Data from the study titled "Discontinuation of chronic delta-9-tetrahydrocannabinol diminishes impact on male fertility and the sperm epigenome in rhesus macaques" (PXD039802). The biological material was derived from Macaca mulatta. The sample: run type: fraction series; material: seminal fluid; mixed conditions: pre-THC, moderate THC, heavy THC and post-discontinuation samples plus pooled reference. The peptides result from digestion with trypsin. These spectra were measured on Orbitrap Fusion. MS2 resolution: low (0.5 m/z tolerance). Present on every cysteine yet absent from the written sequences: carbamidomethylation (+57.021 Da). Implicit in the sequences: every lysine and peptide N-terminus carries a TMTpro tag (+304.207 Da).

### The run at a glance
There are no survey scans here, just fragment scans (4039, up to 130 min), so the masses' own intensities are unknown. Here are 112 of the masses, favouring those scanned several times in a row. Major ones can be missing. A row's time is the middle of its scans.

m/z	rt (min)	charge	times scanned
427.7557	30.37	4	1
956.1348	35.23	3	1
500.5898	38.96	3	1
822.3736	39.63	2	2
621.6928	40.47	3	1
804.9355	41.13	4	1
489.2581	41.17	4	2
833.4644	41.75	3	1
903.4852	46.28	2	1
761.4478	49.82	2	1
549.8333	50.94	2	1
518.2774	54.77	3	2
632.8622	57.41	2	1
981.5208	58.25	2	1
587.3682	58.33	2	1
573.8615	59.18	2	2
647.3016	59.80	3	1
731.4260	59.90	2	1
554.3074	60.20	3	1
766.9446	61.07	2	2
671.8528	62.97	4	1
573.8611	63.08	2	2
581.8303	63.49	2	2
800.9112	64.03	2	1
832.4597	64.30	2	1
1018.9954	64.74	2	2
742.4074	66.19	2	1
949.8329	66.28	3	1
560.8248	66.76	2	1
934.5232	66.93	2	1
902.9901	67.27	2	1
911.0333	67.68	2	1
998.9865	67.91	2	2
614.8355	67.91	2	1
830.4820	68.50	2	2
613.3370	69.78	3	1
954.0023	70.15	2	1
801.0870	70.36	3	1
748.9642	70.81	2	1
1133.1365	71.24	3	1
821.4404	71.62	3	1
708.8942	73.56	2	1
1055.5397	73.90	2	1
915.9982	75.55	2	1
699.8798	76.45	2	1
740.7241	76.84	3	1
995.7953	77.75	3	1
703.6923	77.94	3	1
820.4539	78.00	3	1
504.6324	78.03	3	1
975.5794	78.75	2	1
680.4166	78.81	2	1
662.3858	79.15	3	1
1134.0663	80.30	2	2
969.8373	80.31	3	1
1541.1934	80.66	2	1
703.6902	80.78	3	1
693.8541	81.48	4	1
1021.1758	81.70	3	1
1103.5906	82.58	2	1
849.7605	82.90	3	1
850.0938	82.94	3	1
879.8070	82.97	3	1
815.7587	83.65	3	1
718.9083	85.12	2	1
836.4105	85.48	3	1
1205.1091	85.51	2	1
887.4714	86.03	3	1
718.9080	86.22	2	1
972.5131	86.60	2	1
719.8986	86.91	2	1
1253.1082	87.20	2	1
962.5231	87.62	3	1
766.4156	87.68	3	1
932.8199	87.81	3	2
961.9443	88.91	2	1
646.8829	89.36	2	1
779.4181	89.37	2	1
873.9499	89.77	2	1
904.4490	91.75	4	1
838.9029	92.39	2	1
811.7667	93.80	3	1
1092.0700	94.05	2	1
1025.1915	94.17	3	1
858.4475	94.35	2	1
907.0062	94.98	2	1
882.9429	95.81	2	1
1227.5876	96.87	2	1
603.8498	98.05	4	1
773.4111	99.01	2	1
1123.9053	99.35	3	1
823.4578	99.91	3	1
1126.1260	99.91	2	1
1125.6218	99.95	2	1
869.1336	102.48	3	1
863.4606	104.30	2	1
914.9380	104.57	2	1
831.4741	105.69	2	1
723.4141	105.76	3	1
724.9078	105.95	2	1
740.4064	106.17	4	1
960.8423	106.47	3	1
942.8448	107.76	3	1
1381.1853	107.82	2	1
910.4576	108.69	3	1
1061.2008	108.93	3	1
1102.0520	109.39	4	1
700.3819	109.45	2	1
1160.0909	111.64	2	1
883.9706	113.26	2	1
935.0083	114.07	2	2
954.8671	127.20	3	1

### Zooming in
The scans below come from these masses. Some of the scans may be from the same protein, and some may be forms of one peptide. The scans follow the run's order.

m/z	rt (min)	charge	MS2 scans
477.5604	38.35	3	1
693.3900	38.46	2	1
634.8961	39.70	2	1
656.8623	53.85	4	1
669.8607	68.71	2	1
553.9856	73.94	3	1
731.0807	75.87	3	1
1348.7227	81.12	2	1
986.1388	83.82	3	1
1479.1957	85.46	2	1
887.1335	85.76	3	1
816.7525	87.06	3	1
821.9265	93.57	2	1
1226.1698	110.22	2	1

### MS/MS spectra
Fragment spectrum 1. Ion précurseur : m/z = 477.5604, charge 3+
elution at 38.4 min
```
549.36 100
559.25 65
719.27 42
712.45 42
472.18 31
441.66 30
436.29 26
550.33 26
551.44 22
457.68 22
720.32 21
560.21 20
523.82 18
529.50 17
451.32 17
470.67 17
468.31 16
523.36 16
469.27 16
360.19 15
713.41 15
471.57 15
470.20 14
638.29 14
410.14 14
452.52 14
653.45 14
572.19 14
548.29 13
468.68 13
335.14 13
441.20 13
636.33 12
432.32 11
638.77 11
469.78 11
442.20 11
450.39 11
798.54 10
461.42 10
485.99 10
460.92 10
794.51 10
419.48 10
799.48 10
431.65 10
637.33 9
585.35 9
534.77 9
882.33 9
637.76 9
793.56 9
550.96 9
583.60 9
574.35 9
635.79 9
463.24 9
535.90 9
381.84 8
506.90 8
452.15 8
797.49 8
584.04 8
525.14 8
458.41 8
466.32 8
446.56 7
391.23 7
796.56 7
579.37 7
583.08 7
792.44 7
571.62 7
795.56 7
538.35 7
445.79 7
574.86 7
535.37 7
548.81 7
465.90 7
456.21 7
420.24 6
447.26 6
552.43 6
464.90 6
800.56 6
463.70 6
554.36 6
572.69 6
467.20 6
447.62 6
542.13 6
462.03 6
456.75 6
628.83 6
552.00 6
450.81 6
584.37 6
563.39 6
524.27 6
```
Peptide candidates:
- MIYCSHCR [0.99]
Peaks accounted for:
| m/z | ion |
|---|---|
| 335.14 | y2 |
| 360.19 | y5²⁺ |
| 436.29 | b1 |
| 441.66 | y6²⁺ |
| 472.18 | y3 |
| 548.81 | b6²⁺ |
| 549.36 | b2 |
| 550.33 | b2 iso1 |
| 559.25 | y4 |
| 560.21 | y4 iso1 |
| 628.83 | b7²⁺ |
| 712.45 | b3 |
| 713.41 | b3 iso1 |
| 719.27 | y5 |
| 720.32 | y5 iso1 |
| 882.33 | y6 |

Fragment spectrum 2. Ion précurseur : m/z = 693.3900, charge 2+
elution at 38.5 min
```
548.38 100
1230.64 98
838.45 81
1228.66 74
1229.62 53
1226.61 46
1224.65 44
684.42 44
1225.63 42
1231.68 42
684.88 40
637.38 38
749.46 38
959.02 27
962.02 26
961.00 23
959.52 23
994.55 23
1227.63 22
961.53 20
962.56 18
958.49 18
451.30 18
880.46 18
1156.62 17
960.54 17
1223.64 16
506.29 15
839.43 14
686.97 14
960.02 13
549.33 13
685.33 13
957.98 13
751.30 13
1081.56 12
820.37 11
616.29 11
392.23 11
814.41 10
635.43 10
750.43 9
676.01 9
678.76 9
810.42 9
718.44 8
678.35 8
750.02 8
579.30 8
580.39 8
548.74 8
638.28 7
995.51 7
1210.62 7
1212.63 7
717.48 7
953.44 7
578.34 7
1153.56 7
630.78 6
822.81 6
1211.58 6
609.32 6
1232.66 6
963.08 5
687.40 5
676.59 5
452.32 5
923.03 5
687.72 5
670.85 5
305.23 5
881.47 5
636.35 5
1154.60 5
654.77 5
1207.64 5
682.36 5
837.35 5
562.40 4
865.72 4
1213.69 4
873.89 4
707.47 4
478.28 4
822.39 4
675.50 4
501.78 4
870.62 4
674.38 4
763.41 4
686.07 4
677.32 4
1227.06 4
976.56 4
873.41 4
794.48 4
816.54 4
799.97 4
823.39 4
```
Peptide candidates:
- SNMGGSPK [0.99]
Peaks accounted for:
| m/z | ion |
|---|---|
| 392.23 | b1 |
| 451.30 | y1 |
| 452.32 | y1 iso1 |
| 478.28 | a2 |
| 506.29 | b2 |
| 548.38 | y2 |
| 609.32 | a3 |
| 635.43 | y3 |
| 636.35 | y3 iso1 |
| 637.38 | b3 |
| 638.28 | b3 iso1 |
| 674.38 | y4-H2O |
| 675.50 | y4-NH3 |
| 677.32 | b4-NH3 |
| 684.42 | parent-H2O²⁺ |
| 749.46 | y5 |
| 751.30 | b5 |
| 810.42 | a6 |
| 820.37 | b6-H2O |
| 838.45 | b6 |
| 839.43 | b6 iso1 |
| 880.46 | y6 |
| 881.47 | y6 iso1 |
| 976.56 | y7-H2O |
| 994.55 | y7 |
| 995.51 | y7 iso1 |

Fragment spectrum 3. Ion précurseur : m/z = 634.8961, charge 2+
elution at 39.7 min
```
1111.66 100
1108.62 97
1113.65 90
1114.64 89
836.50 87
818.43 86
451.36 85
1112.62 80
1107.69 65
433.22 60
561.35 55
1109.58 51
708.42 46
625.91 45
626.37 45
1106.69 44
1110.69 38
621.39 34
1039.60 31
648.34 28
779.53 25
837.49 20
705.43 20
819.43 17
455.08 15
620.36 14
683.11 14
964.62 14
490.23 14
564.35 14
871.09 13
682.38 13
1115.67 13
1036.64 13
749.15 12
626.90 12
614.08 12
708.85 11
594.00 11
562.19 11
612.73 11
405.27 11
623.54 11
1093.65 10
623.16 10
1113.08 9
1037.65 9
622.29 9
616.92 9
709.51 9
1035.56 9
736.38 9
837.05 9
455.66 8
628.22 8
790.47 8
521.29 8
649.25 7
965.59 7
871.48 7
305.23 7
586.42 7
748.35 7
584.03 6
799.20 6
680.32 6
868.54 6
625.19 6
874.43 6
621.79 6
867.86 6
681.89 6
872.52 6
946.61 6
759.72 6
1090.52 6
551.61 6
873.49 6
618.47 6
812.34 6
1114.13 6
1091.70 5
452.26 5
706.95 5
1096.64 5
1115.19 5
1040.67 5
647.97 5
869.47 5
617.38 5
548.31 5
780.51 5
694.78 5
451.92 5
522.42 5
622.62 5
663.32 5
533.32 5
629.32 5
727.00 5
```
Peptide candidates:
- QGASGIK [0.99]
Peaks accounted for:
| m/z | ion |
|---|---|
| 405.27 | a1 |
| 433.22 | b1 |
| 451.36 | y1 |
| 490.23 | b2 |
| 533.32 | a3 |
| 561.35 | b3 |
| 562.19 | b3 iso1 |
| 564.35 | y2 |
| 620.36 | a4 |
| 621.39 | y3 |
| 625.91 | parent-H2O²⁺ |
| 648.34 | b4 |
| 649.25 | b4 iso1 |
| 705.43 | b5 |
| 708.42 | y4 |
| 779.53 | y5 |
| 780.51 | y5 iso1 |
| 790.47 | a6 |
| 818.43 | b6 |
| 836.50 | y6 |

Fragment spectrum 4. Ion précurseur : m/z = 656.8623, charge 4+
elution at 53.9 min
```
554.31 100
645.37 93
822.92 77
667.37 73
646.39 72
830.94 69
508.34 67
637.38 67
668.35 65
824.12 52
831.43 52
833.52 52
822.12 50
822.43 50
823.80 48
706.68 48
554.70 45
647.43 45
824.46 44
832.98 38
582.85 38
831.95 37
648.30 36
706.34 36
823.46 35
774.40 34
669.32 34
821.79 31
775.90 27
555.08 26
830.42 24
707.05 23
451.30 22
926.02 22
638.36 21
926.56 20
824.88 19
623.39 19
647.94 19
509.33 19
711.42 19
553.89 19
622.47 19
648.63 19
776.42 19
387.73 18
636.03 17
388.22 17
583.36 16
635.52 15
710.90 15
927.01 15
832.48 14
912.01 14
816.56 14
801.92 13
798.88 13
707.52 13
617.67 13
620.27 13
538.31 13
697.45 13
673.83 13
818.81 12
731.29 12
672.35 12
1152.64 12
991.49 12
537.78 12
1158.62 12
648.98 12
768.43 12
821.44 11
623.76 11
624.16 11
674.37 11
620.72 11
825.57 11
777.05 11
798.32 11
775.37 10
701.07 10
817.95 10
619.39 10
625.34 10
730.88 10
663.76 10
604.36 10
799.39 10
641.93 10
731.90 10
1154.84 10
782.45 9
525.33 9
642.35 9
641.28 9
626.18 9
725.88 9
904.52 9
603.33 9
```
Peptide candidates:
- KAAGIDEQENWHEGK [0.99]
Peaks accounted for:
| m/z | ion |
|---|---|
| 451.30 | y1 |
| 508.34 | y2 |
| 509.33 | y2 iso1 |
| 582.85 | y12³⁺ or b6²⁺ |
| 637.38 | y3 |
| 638.36 | y3 iso1 |
| 706.68 | b13³⁺ |
| 711.42 | b8²⁺ |
| 730.88 | y9²⁺ |
| 774.40 | y4 |
| 775.37 | y4 iso1 |
| 775.90 | b9²⁺ |
| 832.98 | b10²⁺ |
| 926.02 | b11²⁺ |

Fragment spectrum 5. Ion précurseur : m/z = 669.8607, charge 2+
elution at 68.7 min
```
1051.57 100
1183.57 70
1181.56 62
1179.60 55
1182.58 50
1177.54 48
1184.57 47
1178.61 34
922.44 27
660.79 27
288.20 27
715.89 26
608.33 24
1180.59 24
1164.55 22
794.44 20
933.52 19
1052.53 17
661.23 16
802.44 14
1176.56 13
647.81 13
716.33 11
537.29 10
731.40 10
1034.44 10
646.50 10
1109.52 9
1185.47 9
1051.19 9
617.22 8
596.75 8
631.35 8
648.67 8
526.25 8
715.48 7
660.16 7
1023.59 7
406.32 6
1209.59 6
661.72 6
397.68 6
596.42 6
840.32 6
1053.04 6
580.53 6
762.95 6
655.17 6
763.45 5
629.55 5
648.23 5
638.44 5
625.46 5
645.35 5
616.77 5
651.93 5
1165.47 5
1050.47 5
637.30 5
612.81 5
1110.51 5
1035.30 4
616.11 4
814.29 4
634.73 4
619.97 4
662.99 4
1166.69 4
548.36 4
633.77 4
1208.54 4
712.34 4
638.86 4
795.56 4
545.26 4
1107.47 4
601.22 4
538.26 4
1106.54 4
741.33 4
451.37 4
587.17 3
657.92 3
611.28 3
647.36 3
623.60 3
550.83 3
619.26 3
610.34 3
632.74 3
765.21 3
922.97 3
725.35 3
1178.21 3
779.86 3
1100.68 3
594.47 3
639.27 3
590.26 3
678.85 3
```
Peptide candidates:
- TMAWQEIR [0.99]
Peaks accounted for:
| m/z | ion |
|---|---|
| 288.20 | y2 |
| 406.32 | b1 |
| 537.29 | b2 |
| 538.26 | b2 iso1 |
| 545.26 | y4 |
| 590.26 | b3-H2O |
| 608.33 | b3 |
| 660.79 | parent-H2O²⁺ |
| 731.40 | y5 |
| 794.44 | b4 |
| 795.56 | b4 iso1 |
| 802.44 | y6 |
| 922.44 | b5 |
| 933.52 | y7 |
| 1034.44 | b6-NH3 |
| 1035.30 | b6-NH3 iso1 |
| 1051.57 | b6 |
| 1052.53 | b6 iso1 |
| 1164.55 | b7 |
| 1165.47 | b7 iso1 |

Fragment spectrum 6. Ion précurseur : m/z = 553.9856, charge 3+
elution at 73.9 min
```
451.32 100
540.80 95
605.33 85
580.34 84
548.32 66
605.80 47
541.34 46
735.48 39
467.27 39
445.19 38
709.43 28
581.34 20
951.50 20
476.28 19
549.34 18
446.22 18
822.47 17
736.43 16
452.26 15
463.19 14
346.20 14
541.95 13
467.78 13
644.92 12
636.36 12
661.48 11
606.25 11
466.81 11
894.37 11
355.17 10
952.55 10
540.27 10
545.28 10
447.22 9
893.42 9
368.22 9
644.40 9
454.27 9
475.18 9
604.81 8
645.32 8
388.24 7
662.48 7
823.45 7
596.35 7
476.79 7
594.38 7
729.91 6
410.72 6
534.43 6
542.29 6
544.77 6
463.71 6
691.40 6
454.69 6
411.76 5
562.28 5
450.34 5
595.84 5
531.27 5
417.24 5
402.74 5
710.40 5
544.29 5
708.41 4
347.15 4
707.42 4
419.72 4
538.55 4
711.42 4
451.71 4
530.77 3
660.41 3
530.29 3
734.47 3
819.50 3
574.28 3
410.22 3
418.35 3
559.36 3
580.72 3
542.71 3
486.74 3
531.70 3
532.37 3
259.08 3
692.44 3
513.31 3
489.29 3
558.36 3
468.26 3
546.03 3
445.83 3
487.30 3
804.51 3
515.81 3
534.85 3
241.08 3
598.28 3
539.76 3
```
Peptide candidates:
- ALFVSEEEK [0.99]
Peaks accounted for:
| m/z | ion |
|---|---|
| 355.17 | y3²⁺ |
| 368.22 | b4²⁺ |
| 419.72 | y4²⁺ |
| 451.32 | y1 |
| 454.27 | y5-H2O²⁺ |
| 463.19 | y5²⁺ |
| 467.27 | b6-H2O²⁺ |
| 476.28 | b6²⁺ |
| 489.29 | b2 |
| 540.80 | b7²⁺ |
| 548.32 | parent-H2O³⁺ |
| 580.34 | y2 |
| 605.33 | b8²⁺ |
| 636.36 | b3 |
| 691.40 | y3-H2O |
| 709.43 | y3 |
| 710.40 | y3 iso1 |
| 735.48 | b4 |
| 736.43 | b4 iso1 |
| 822.47 | b5 |
| 823.45 | b5 iso1 |
| 951.50 | b6 |
| 952.55 | b6 iso1 |

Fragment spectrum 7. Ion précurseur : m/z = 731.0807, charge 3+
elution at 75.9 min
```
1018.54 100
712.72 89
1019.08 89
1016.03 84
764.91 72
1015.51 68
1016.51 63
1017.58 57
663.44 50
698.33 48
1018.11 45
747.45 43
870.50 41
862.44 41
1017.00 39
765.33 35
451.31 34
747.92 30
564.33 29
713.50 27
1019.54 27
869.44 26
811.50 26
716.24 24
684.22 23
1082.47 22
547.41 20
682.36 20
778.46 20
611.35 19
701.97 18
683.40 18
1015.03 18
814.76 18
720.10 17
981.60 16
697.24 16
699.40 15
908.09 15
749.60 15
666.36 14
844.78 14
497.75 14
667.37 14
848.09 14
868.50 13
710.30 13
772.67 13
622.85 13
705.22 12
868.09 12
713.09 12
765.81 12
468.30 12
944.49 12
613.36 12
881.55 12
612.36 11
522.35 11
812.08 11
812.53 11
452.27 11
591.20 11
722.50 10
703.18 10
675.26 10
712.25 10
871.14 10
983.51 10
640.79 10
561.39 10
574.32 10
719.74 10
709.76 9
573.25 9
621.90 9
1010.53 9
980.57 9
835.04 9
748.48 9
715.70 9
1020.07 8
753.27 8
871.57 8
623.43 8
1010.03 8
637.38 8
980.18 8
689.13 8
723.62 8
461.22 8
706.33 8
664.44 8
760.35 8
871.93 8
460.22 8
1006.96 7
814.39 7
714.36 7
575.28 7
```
Peptide candidates:
- YTELPYGREDVLK [0.99]
Peaks accounted for:
| m/z | ion |
|---|---|
| 451.31 | y1 |
| 452.27 | y1 iso1 |
| 461.22 | y9³⁺ |
| 468.30 | b1 |
| 564.33 | y2 |
| 663.44 | y3 |
| 664.44 | y3 iso1 |
| 698.33 | b3 |
| 699.40 | b3 iso1 |
| 747.45 | y10²⁺ |
| 764.91 | b10²⁺ |
| 778.46 | y4 |
| 811.50 | b4 |
| 812.08 | y11²⁺ |
| 814.39 | b11²⁺ |
| 862.44 | y12²⁺ |
| 871.14 | b12²⁺ |

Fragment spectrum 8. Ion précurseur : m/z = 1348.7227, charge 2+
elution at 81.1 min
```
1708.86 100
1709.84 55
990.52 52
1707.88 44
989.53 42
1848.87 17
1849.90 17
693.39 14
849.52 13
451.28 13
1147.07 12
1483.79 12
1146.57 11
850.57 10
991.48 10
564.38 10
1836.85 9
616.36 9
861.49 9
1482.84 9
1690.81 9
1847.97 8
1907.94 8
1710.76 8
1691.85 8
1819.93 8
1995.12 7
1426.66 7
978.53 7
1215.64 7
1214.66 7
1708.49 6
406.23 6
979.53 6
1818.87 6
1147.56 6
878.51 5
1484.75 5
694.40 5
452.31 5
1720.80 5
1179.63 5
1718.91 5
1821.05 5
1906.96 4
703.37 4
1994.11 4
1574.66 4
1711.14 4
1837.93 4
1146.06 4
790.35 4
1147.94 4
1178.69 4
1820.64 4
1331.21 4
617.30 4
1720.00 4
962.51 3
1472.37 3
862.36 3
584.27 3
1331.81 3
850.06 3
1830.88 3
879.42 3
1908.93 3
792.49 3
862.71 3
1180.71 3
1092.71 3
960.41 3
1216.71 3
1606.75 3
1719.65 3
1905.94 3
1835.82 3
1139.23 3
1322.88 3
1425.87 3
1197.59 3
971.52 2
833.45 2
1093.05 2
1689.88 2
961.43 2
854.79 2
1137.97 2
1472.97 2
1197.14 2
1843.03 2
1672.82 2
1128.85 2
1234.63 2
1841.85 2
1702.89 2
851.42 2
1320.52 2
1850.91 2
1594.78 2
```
Peptide candidates:
- TPLSSAQPQGSCSLEGVEIK [0.99]
Peaks accounted for:
| m/z | ion |
|---|---|
| 406.23 | b1 |
| 451.28 | y1 |
| 452.31 | y1 iso1 |
| 564.38 | y2 |
| 616.36 | b3 |
| 617.30 | b3 iso1 |
| 693.39 | y3 |
| 694.40 | y3 iso1 |
| 703.37 | b4 |
| 790.35 | b5 |
| 792.49 | y4 |
| 833.45 | a6 |
| 849.52 | y5 |
| 861.49 | b6 |
| 862.36 | b6 iso1 |
| 971.52 | b7-H2O |
| 978.53 | y6 |
| 989.53 | b7 |
| 1146.57 | y19²⁺ |
| 1178.69 | y8 |
| 1197.59 | b9-NH3 |
| 1214.66 | b9 |
| 1425.87 | y10 |
| 1482.84 | y11 |
| 1689.88 | y13-H2O |
| 1690.81 | y13-NH3 or a14 |
| 1707.88 | y13 |
| 1718.91 | b14 |
| 1818.87 | y14-NH3 |
| 1819.93 | a15 |
| 1830.88 | b15-NH3 |
| 1847.97 | b15 |
| 1906.96 | y15 |
| 1994.11 | y16 |

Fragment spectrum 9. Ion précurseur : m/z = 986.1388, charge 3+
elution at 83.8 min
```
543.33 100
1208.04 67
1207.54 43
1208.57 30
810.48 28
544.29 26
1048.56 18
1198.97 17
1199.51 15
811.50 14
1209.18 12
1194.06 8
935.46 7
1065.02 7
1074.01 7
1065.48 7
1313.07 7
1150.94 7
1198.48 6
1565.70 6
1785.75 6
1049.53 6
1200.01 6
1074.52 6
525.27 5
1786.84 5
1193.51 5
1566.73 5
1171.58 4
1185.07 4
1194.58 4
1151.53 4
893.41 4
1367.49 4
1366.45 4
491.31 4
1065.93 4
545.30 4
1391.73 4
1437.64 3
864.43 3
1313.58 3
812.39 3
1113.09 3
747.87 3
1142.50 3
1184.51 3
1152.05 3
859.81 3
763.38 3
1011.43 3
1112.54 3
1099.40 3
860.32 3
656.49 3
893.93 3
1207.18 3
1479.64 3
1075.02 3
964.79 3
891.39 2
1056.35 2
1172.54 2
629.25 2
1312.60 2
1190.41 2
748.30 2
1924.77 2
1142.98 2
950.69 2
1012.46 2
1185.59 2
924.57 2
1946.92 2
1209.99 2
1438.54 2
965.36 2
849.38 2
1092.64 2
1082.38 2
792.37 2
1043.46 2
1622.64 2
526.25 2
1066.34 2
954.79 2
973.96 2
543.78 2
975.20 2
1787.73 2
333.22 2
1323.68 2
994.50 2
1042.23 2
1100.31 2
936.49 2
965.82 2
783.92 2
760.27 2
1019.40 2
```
Peptide candidates:
- WSGQTAICDNGAGYCSNPGIPIGTR [0.99]
Peaks accounted for:
| m/z | ion |
|---|---|
| 491.31 | b1 |
| 525.27 | y5-H2O |
| 526.25 | y5-H2O iso1 |
| 543.33 | y5 |
| 656.49 | y6 |
| 763.38 | b4 |
| 810.48 | y8 |
| 811.50 | y8 iso1 |
| 864.43 | b5 |
| 893.41 | b14²⁺ |
| 924.57 | y9 |
| 935.46 | b6 |
| 936.49 | b6 iso1 |
| 1048.56 | b7 |
| 1049.53 | b7 iso1 |
| 1065.02 | b17-H2O²⁺ |
| 1074.01 | b17²⁺ |
| 1150.94 | b19²⁺ |
| 1171.58 | y11 |
| 1172.54 | y11 iso1 |
| 1198.48 | b20-H2O²⁺ |
| 1199.51 | b20-NH3²⁺ |
| 1208.04 | b20²⁺ |
| 1312.60 | b22²⁺ |
| 1437.64 | b10 |
| 1438.54 | b10 iso1 |
| 1565.70 | b12 |
| 1566.73 | b12 iso1 |
| 1622.64 | b13 |
| 1785.75 | b14 |
| 1786.84 | b14 iso1 |

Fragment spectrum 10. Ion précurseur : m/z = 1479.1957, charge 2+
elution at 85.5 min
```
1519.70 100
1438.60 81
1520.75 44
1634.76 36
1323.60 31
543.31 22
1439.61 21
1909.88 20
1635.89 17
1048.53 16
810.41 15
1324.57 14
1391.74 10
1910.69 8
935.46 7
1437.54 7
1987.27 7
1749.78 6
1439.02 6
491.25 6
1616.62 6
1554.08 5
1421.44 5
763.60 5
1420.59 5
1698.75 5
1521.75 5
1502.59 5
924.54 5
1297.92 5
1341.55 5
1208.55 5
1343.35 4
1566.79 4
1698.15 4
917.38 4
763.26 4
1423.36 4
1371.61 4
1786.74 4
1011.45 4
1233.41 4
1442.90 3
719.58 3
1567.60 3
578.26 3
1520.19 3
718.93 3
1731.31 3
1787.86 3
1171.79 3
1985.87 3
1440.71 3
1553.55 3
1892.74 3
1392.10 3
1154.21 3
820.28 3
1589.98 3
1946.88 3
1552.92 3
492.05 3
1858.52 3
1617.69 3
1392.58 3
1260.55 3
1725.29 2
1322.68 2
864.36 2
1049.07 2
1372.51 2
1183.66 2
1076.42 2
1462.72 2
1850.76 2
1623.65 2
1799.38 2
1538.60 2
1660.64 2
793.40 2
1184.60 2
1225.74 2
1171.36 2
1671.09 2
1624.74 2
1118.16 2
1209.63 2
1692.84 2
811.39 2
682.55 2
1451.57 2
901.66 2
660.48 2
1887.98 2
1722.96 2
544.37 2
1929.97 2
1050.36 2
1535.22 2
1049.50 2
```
Compared with scan 9, the neutral mass is about 0.98 Da heavier. Recurring here: scan 9's b1, b5, b6, b7, y5, y8 and y9.
Peptide candidates:
- WSGQTAICDN(deam)GAGYCSNPGIPIGTR [0.99]
Peaks accounted for:
| m/z | ion |
|---|---|
| 491.25 | b1 |
| 543.31 | y5 |
| 544.37 | y5 iso1 |
| 578.26 | b2 |
| 793.40 | y8-NH3 |
| 810.41 | y8 |
| 811.39 | y8 iso1 |
| 864.36 | b5 |
| 917.38 | b6-H2O |
| 924.54 | y9 |
| 935.46 | b6 |
| 1011.45 | y10 |
| 1048.53 | b7 |
| 1208.55 | b8 |
| 1209.63 | b8 iso1 |
| 1323.60 | b9 |
| 1324.57 | b9 iso1 |
| 1391.74 | y13 |
| 1420.59 | b10-H2O |
| 1438.60 | b10 |
| 1462.72 | y14 |
| 1519.70 | y15 |
| 1566.79 | b12 |
| 1567.60 | b12 iso1 |
| 1623.65 | b13 |
| 1624.74 | b13 iso1 |
| 1634.76 | y16 |
| 1635.89 | y16 iso1 |
| 1749.78 | y17 |
| 1786.74 | b14 |
| 1787.86 | b14 iso1 |
| 1892.74 | y18-NH3 |
| 1909.88 | y18 |
| 1910.69 | y18 iso1 |
| 1946.88 | b15 |

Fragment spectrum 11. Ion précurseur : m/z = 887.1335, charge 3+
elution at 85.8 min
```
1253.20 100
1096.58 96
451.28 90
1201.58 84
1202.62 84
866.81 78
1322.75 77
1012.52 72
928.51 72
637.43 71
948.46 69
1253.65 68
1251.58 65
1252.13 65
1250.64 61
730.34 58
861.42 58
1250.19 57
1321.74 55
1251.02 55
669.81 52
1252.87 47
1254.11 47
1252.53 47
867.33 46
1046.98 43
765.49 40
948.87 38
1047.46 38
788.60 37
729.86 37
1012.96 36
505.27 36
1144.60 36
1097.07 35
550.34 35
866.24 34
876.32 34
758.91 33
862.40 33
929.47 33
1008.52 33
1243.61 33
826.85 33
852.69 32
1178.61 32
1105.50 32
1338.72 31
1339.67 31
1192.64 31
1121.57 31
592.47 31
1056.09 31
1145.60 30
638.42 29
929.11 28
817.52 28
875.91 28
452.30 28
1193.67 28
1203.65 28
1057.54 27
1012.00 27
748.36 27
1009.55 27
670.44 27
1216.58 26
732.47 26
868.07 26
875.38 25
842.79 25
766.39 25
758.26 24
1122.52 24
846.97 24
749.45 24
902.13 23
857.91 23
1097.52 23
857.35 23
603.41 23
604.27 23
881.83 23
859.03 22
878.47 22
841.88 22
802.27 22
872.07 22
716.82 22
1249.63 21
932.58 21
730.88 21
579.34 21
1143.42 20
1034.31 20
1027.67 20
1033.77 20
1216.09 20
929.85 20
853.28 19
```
Peptide candidates:
- AQVEEFLAEHGSEYQSVK [0.99]
Peaks accounted for:
| m/z | ion |
|---|---|
| 451.28 | y1 |
| 452.30 | y1 iso1 |
| 550.34 | y2 |
| 603.41 | b3 |
| 637.43 | y3 |
| 638.42 | y3 iso1 |
| 669.81 | y9²⁺ |
| 730.34 | b10²⁺ |
| 732.47 | b4 |
| 765.49 | y4 |
| 766.39 | y4 iso1 |
| 817.52 | y12-H2O²⁺ |
| 857.35 | b13-H2O²⁺ |
| 861.42 | b5 |
| 862.40 | b5 iso1 |
| 928.51 | y5 |
| 948.46 | b14²⁺ |
| 1008.52 | b6 |
| 1009.55 | b6 iso1 |
| 1012.00 | b15²⁺ |
| 1057.54 | y6 |
| 1105.50 | b17²⁺ |
| 1121.57 | b7 |
| 1122.52 | b7 iso1 |
| 1144.60 | y7 |
| 1145.60 | y7 iso1 |
| 1192.64 | b8 |
| 1193.67 | b8 iso1 |
| 1201.58 | y8 |
| 1321.74 | b9 |
| 1338.72 | y9 |
| 1339.67 | y9 iso1 |

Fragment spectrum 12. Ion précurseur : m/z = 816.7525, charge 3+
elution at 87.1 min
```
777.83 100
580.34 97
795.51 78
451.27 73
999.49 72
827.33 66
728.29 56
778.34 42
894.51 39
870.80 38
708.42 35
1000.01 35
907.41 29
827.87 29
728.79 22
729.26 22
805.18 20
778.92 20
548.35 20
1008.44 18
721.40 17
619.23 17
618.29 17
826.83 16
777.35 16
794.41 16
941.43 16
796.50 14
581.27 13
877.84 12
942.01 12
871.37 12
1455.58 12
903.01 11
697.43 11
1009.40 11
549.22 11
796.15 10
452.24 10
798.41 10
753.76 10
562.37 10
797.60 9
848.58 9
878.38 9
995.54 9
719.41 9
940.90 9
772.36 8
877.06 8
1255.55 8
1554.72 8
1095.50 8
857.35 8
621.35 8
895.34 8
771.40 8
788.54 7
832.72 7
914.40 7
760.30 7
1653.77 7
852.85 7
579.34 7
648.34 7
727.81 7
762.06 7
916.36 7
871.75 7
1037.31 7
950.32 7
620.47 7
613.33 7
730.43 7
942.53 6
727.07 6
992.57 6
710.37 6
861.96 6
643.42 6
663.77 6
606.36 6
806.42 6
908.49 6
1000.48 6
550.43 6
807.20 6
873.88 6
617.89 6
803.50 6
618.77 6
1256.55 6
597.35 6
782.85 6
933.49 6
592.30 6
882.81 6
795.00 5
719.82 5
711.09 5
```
Peptide candidates:
- MGVEWTSCAEVVSQEK [0.99]
Peaks accounted for:
| m/z | ion |
|---|---|
| 451.27 | y1 |
| 452.24 | y1 iso1 |
| 548.35 | b7²⁺ |
| 562.37 | y2-H2O |
| 580.34 | y2 |
| 581.27 | y2 iso1 |
| 592.30 | b3 |
| 597.35 | y8²⁺ |
| 619.23 | b8-H2O²⁺ |
| 663.77 | b9²⁺ |
| 708.42 | y3 |
| 719.41 | b10-H2O²⁺ |
| 721.40 | b4 |
| 728.29 | b10²⁺ |
| 771.40 | y11²⁺ |
| 777.83 | b11²⁺ |
| 795.51 | y4 |
| 827.33 | b12²⁺ |
| 861.96 | b13-H2O²⁺ |
| 870.80 | b13²⁺ |
| 894.51 | y5 |
| 895.34 | y5 iso1 |
| 907.41 | b5 |
| 908.49 | b5 iso1 |
| 999.49 | b15²⁺ |
| 1008.44 | b6 |
| 1009.40 | b6 iso1 |
| 1095.50 | b7 |
| 1255.55 | b8 |
| 1256.55 | b8 iso1 |
| 1455.58 | b10 |
| 1554.72 | b11 |
| 1653.77 | b12 |

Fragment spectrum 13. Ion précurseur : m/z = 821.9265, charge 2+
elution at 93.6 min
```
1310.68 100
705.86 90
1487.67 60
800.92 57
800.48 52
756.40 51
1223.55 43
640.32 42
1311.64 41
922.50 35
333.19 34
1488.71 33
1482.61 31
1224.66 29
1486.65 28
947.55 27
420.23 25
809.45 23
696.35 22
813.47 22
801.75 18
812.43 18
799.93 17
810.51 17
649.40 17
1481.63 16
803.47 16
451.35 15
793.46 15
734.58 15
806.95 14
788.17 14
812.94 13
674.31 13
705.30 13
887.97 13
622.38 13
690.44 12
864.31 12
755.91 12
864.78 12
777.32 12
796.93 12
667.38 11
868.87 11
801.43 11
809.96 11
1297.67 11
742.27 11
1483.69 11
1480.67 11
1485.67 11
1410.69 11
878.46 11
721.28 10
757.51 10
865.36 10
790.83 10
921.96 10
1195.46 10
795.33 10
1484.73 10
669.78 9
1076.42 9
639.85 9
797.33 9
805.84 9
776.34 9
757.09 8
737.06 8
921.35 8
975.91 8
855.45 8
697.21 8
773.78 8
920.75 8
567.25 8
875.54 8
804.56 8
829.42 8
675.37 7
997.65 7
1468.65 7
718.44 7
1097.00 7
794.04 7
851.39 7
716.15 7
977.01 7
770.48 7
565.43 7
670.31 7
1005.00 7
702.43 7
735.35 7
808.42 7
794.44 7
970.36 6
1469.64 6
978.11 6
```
Peptide candidates: unassigned

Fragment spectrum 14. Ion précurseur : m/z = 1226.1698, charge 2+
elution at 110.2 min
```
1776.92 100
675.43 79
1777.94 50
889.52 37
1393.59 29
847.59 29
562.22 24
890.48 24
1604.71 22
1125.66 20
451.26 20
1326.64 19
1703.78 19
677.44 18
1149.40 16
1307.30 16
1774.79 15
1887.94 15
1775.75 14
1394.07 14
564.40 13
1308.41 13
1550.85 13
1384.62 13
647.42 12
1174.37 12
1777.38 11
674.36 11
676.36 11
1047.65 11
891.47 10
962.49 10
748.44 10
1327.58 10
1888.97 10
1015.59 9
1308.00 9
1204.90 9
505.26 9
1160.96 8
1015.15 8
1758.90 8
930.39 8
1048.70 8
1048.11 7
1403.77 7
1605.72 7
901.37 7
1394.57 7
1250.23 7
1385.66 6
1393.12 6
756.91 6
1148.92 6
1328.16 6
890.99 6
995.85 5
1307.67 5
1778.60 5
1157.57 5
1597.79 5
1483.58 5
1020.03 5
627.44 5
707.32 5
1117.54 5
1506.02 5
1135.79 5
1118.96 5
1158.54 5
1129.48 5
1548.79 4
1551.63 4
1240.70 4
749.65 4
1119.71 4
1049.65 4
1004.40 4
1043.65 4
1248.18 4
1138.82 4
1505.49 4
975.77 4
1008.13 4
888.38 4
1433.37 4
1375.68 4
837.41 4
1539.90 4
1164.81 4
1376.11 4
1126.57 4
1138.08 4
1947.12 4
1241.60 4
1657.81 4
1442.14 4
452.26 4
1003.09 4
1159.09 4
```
Peptide candidates:
- EAGIPEFYDYDVALIK [0.99]
Peaks accounted for:
| m/z | ion |
|---|---|
| 451.26 | y1 |
| 452.26 | y1 iso1 |
| 505.26 | b2 |
| 562.22 | b3 |
| 564.40 | y2 |
| 647.42 | a4 |
| 675.43 | b4 |
| 676.36 | b4 iso1 |
| 677.44 | y3 |
| 748.44 | y4 |
| 847.59 | y5 |
| 901.37 | b6 |
| 962.49 | y6 |
| 1125.66 | y7 |
| 1126.57 | y7 iso1 |
| 1240.70 | y8 |
| 1241.60 | y8 iso1 |
| 1326.64 | b9 |
| 1327.58 | b9 iso1 |
| 1403.77 | y9 |
| 1550.85 | y10 |
| 1604.71 | b11 |
| 1605.72 | b11 iso1 |
| 1703.78 | b12 |
| 1758.90 | y12-H2O |
| 1774.79 | b13 |
| 1775.75 | b13 iso1 |
| 1776.92 | y12 |
| 1887.94 | b14 |
| 1888.97 | b14 iso1 |
| 1947.12 | y14 |

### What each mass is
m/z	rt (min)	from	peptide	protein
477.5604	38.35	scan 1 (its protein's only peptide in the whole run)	MIYCSHCR	GPC4 (rests on one peptide)
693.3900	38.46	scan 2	SNMGGSPK	Complement C2 (F6YJW2)
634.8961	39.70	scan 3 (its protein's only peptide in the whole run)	QGASGIK	PROS1 (rests on one peptide)
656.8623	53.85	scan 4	KAAGIDEQENWHEGK	LAP3
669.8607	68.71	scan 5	TMAWQEIR	Complement C2 (F6YJW2)
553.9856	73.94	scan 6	ALFVSEEEK	Complement C2 (F6YJW2)
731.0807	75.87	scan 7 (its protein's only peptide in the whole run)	YTELPYGREDVLK	CTSS (rests on one peptide)
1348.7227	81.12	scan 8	TPLSSAQPQGSCSLEGVEIK	Complement C2 (F6YJW2)
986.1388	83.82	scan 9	WSGQTAICDNGAGYCSNPGIPIGTR	Complement C2 (F6YJW2)
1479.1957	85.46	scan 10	WSGQTAICDN(deam)GAGYCSNPGIPIGTR	Complement C2 (F6YJW2)
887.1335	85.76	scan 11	AQVEEFLAEHGSEYQSVK	Procollagen-lysine,2-oxoglutarate 5-dioxygenase 1 (G7MGW2)
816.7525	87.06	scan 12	MGVEWTSCAEVVSQEK	Complement C2 (F6YJW2)
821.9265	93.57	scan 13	unassigned	-
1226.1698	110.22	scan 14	EAGIPEFYDYDVALIK	Complement C2 (F6YJW2)

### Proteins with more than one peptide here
- Scans 2, 5, 6, 8, 9, 10, 12 and 14: 7 peptides of Complement C2 (C2, F6YJW2). These scans cover residues 208-215, 226-233, 478-493, 528-547, 653-677, 1067-1082 and 1131-1139 of its 1265 residues.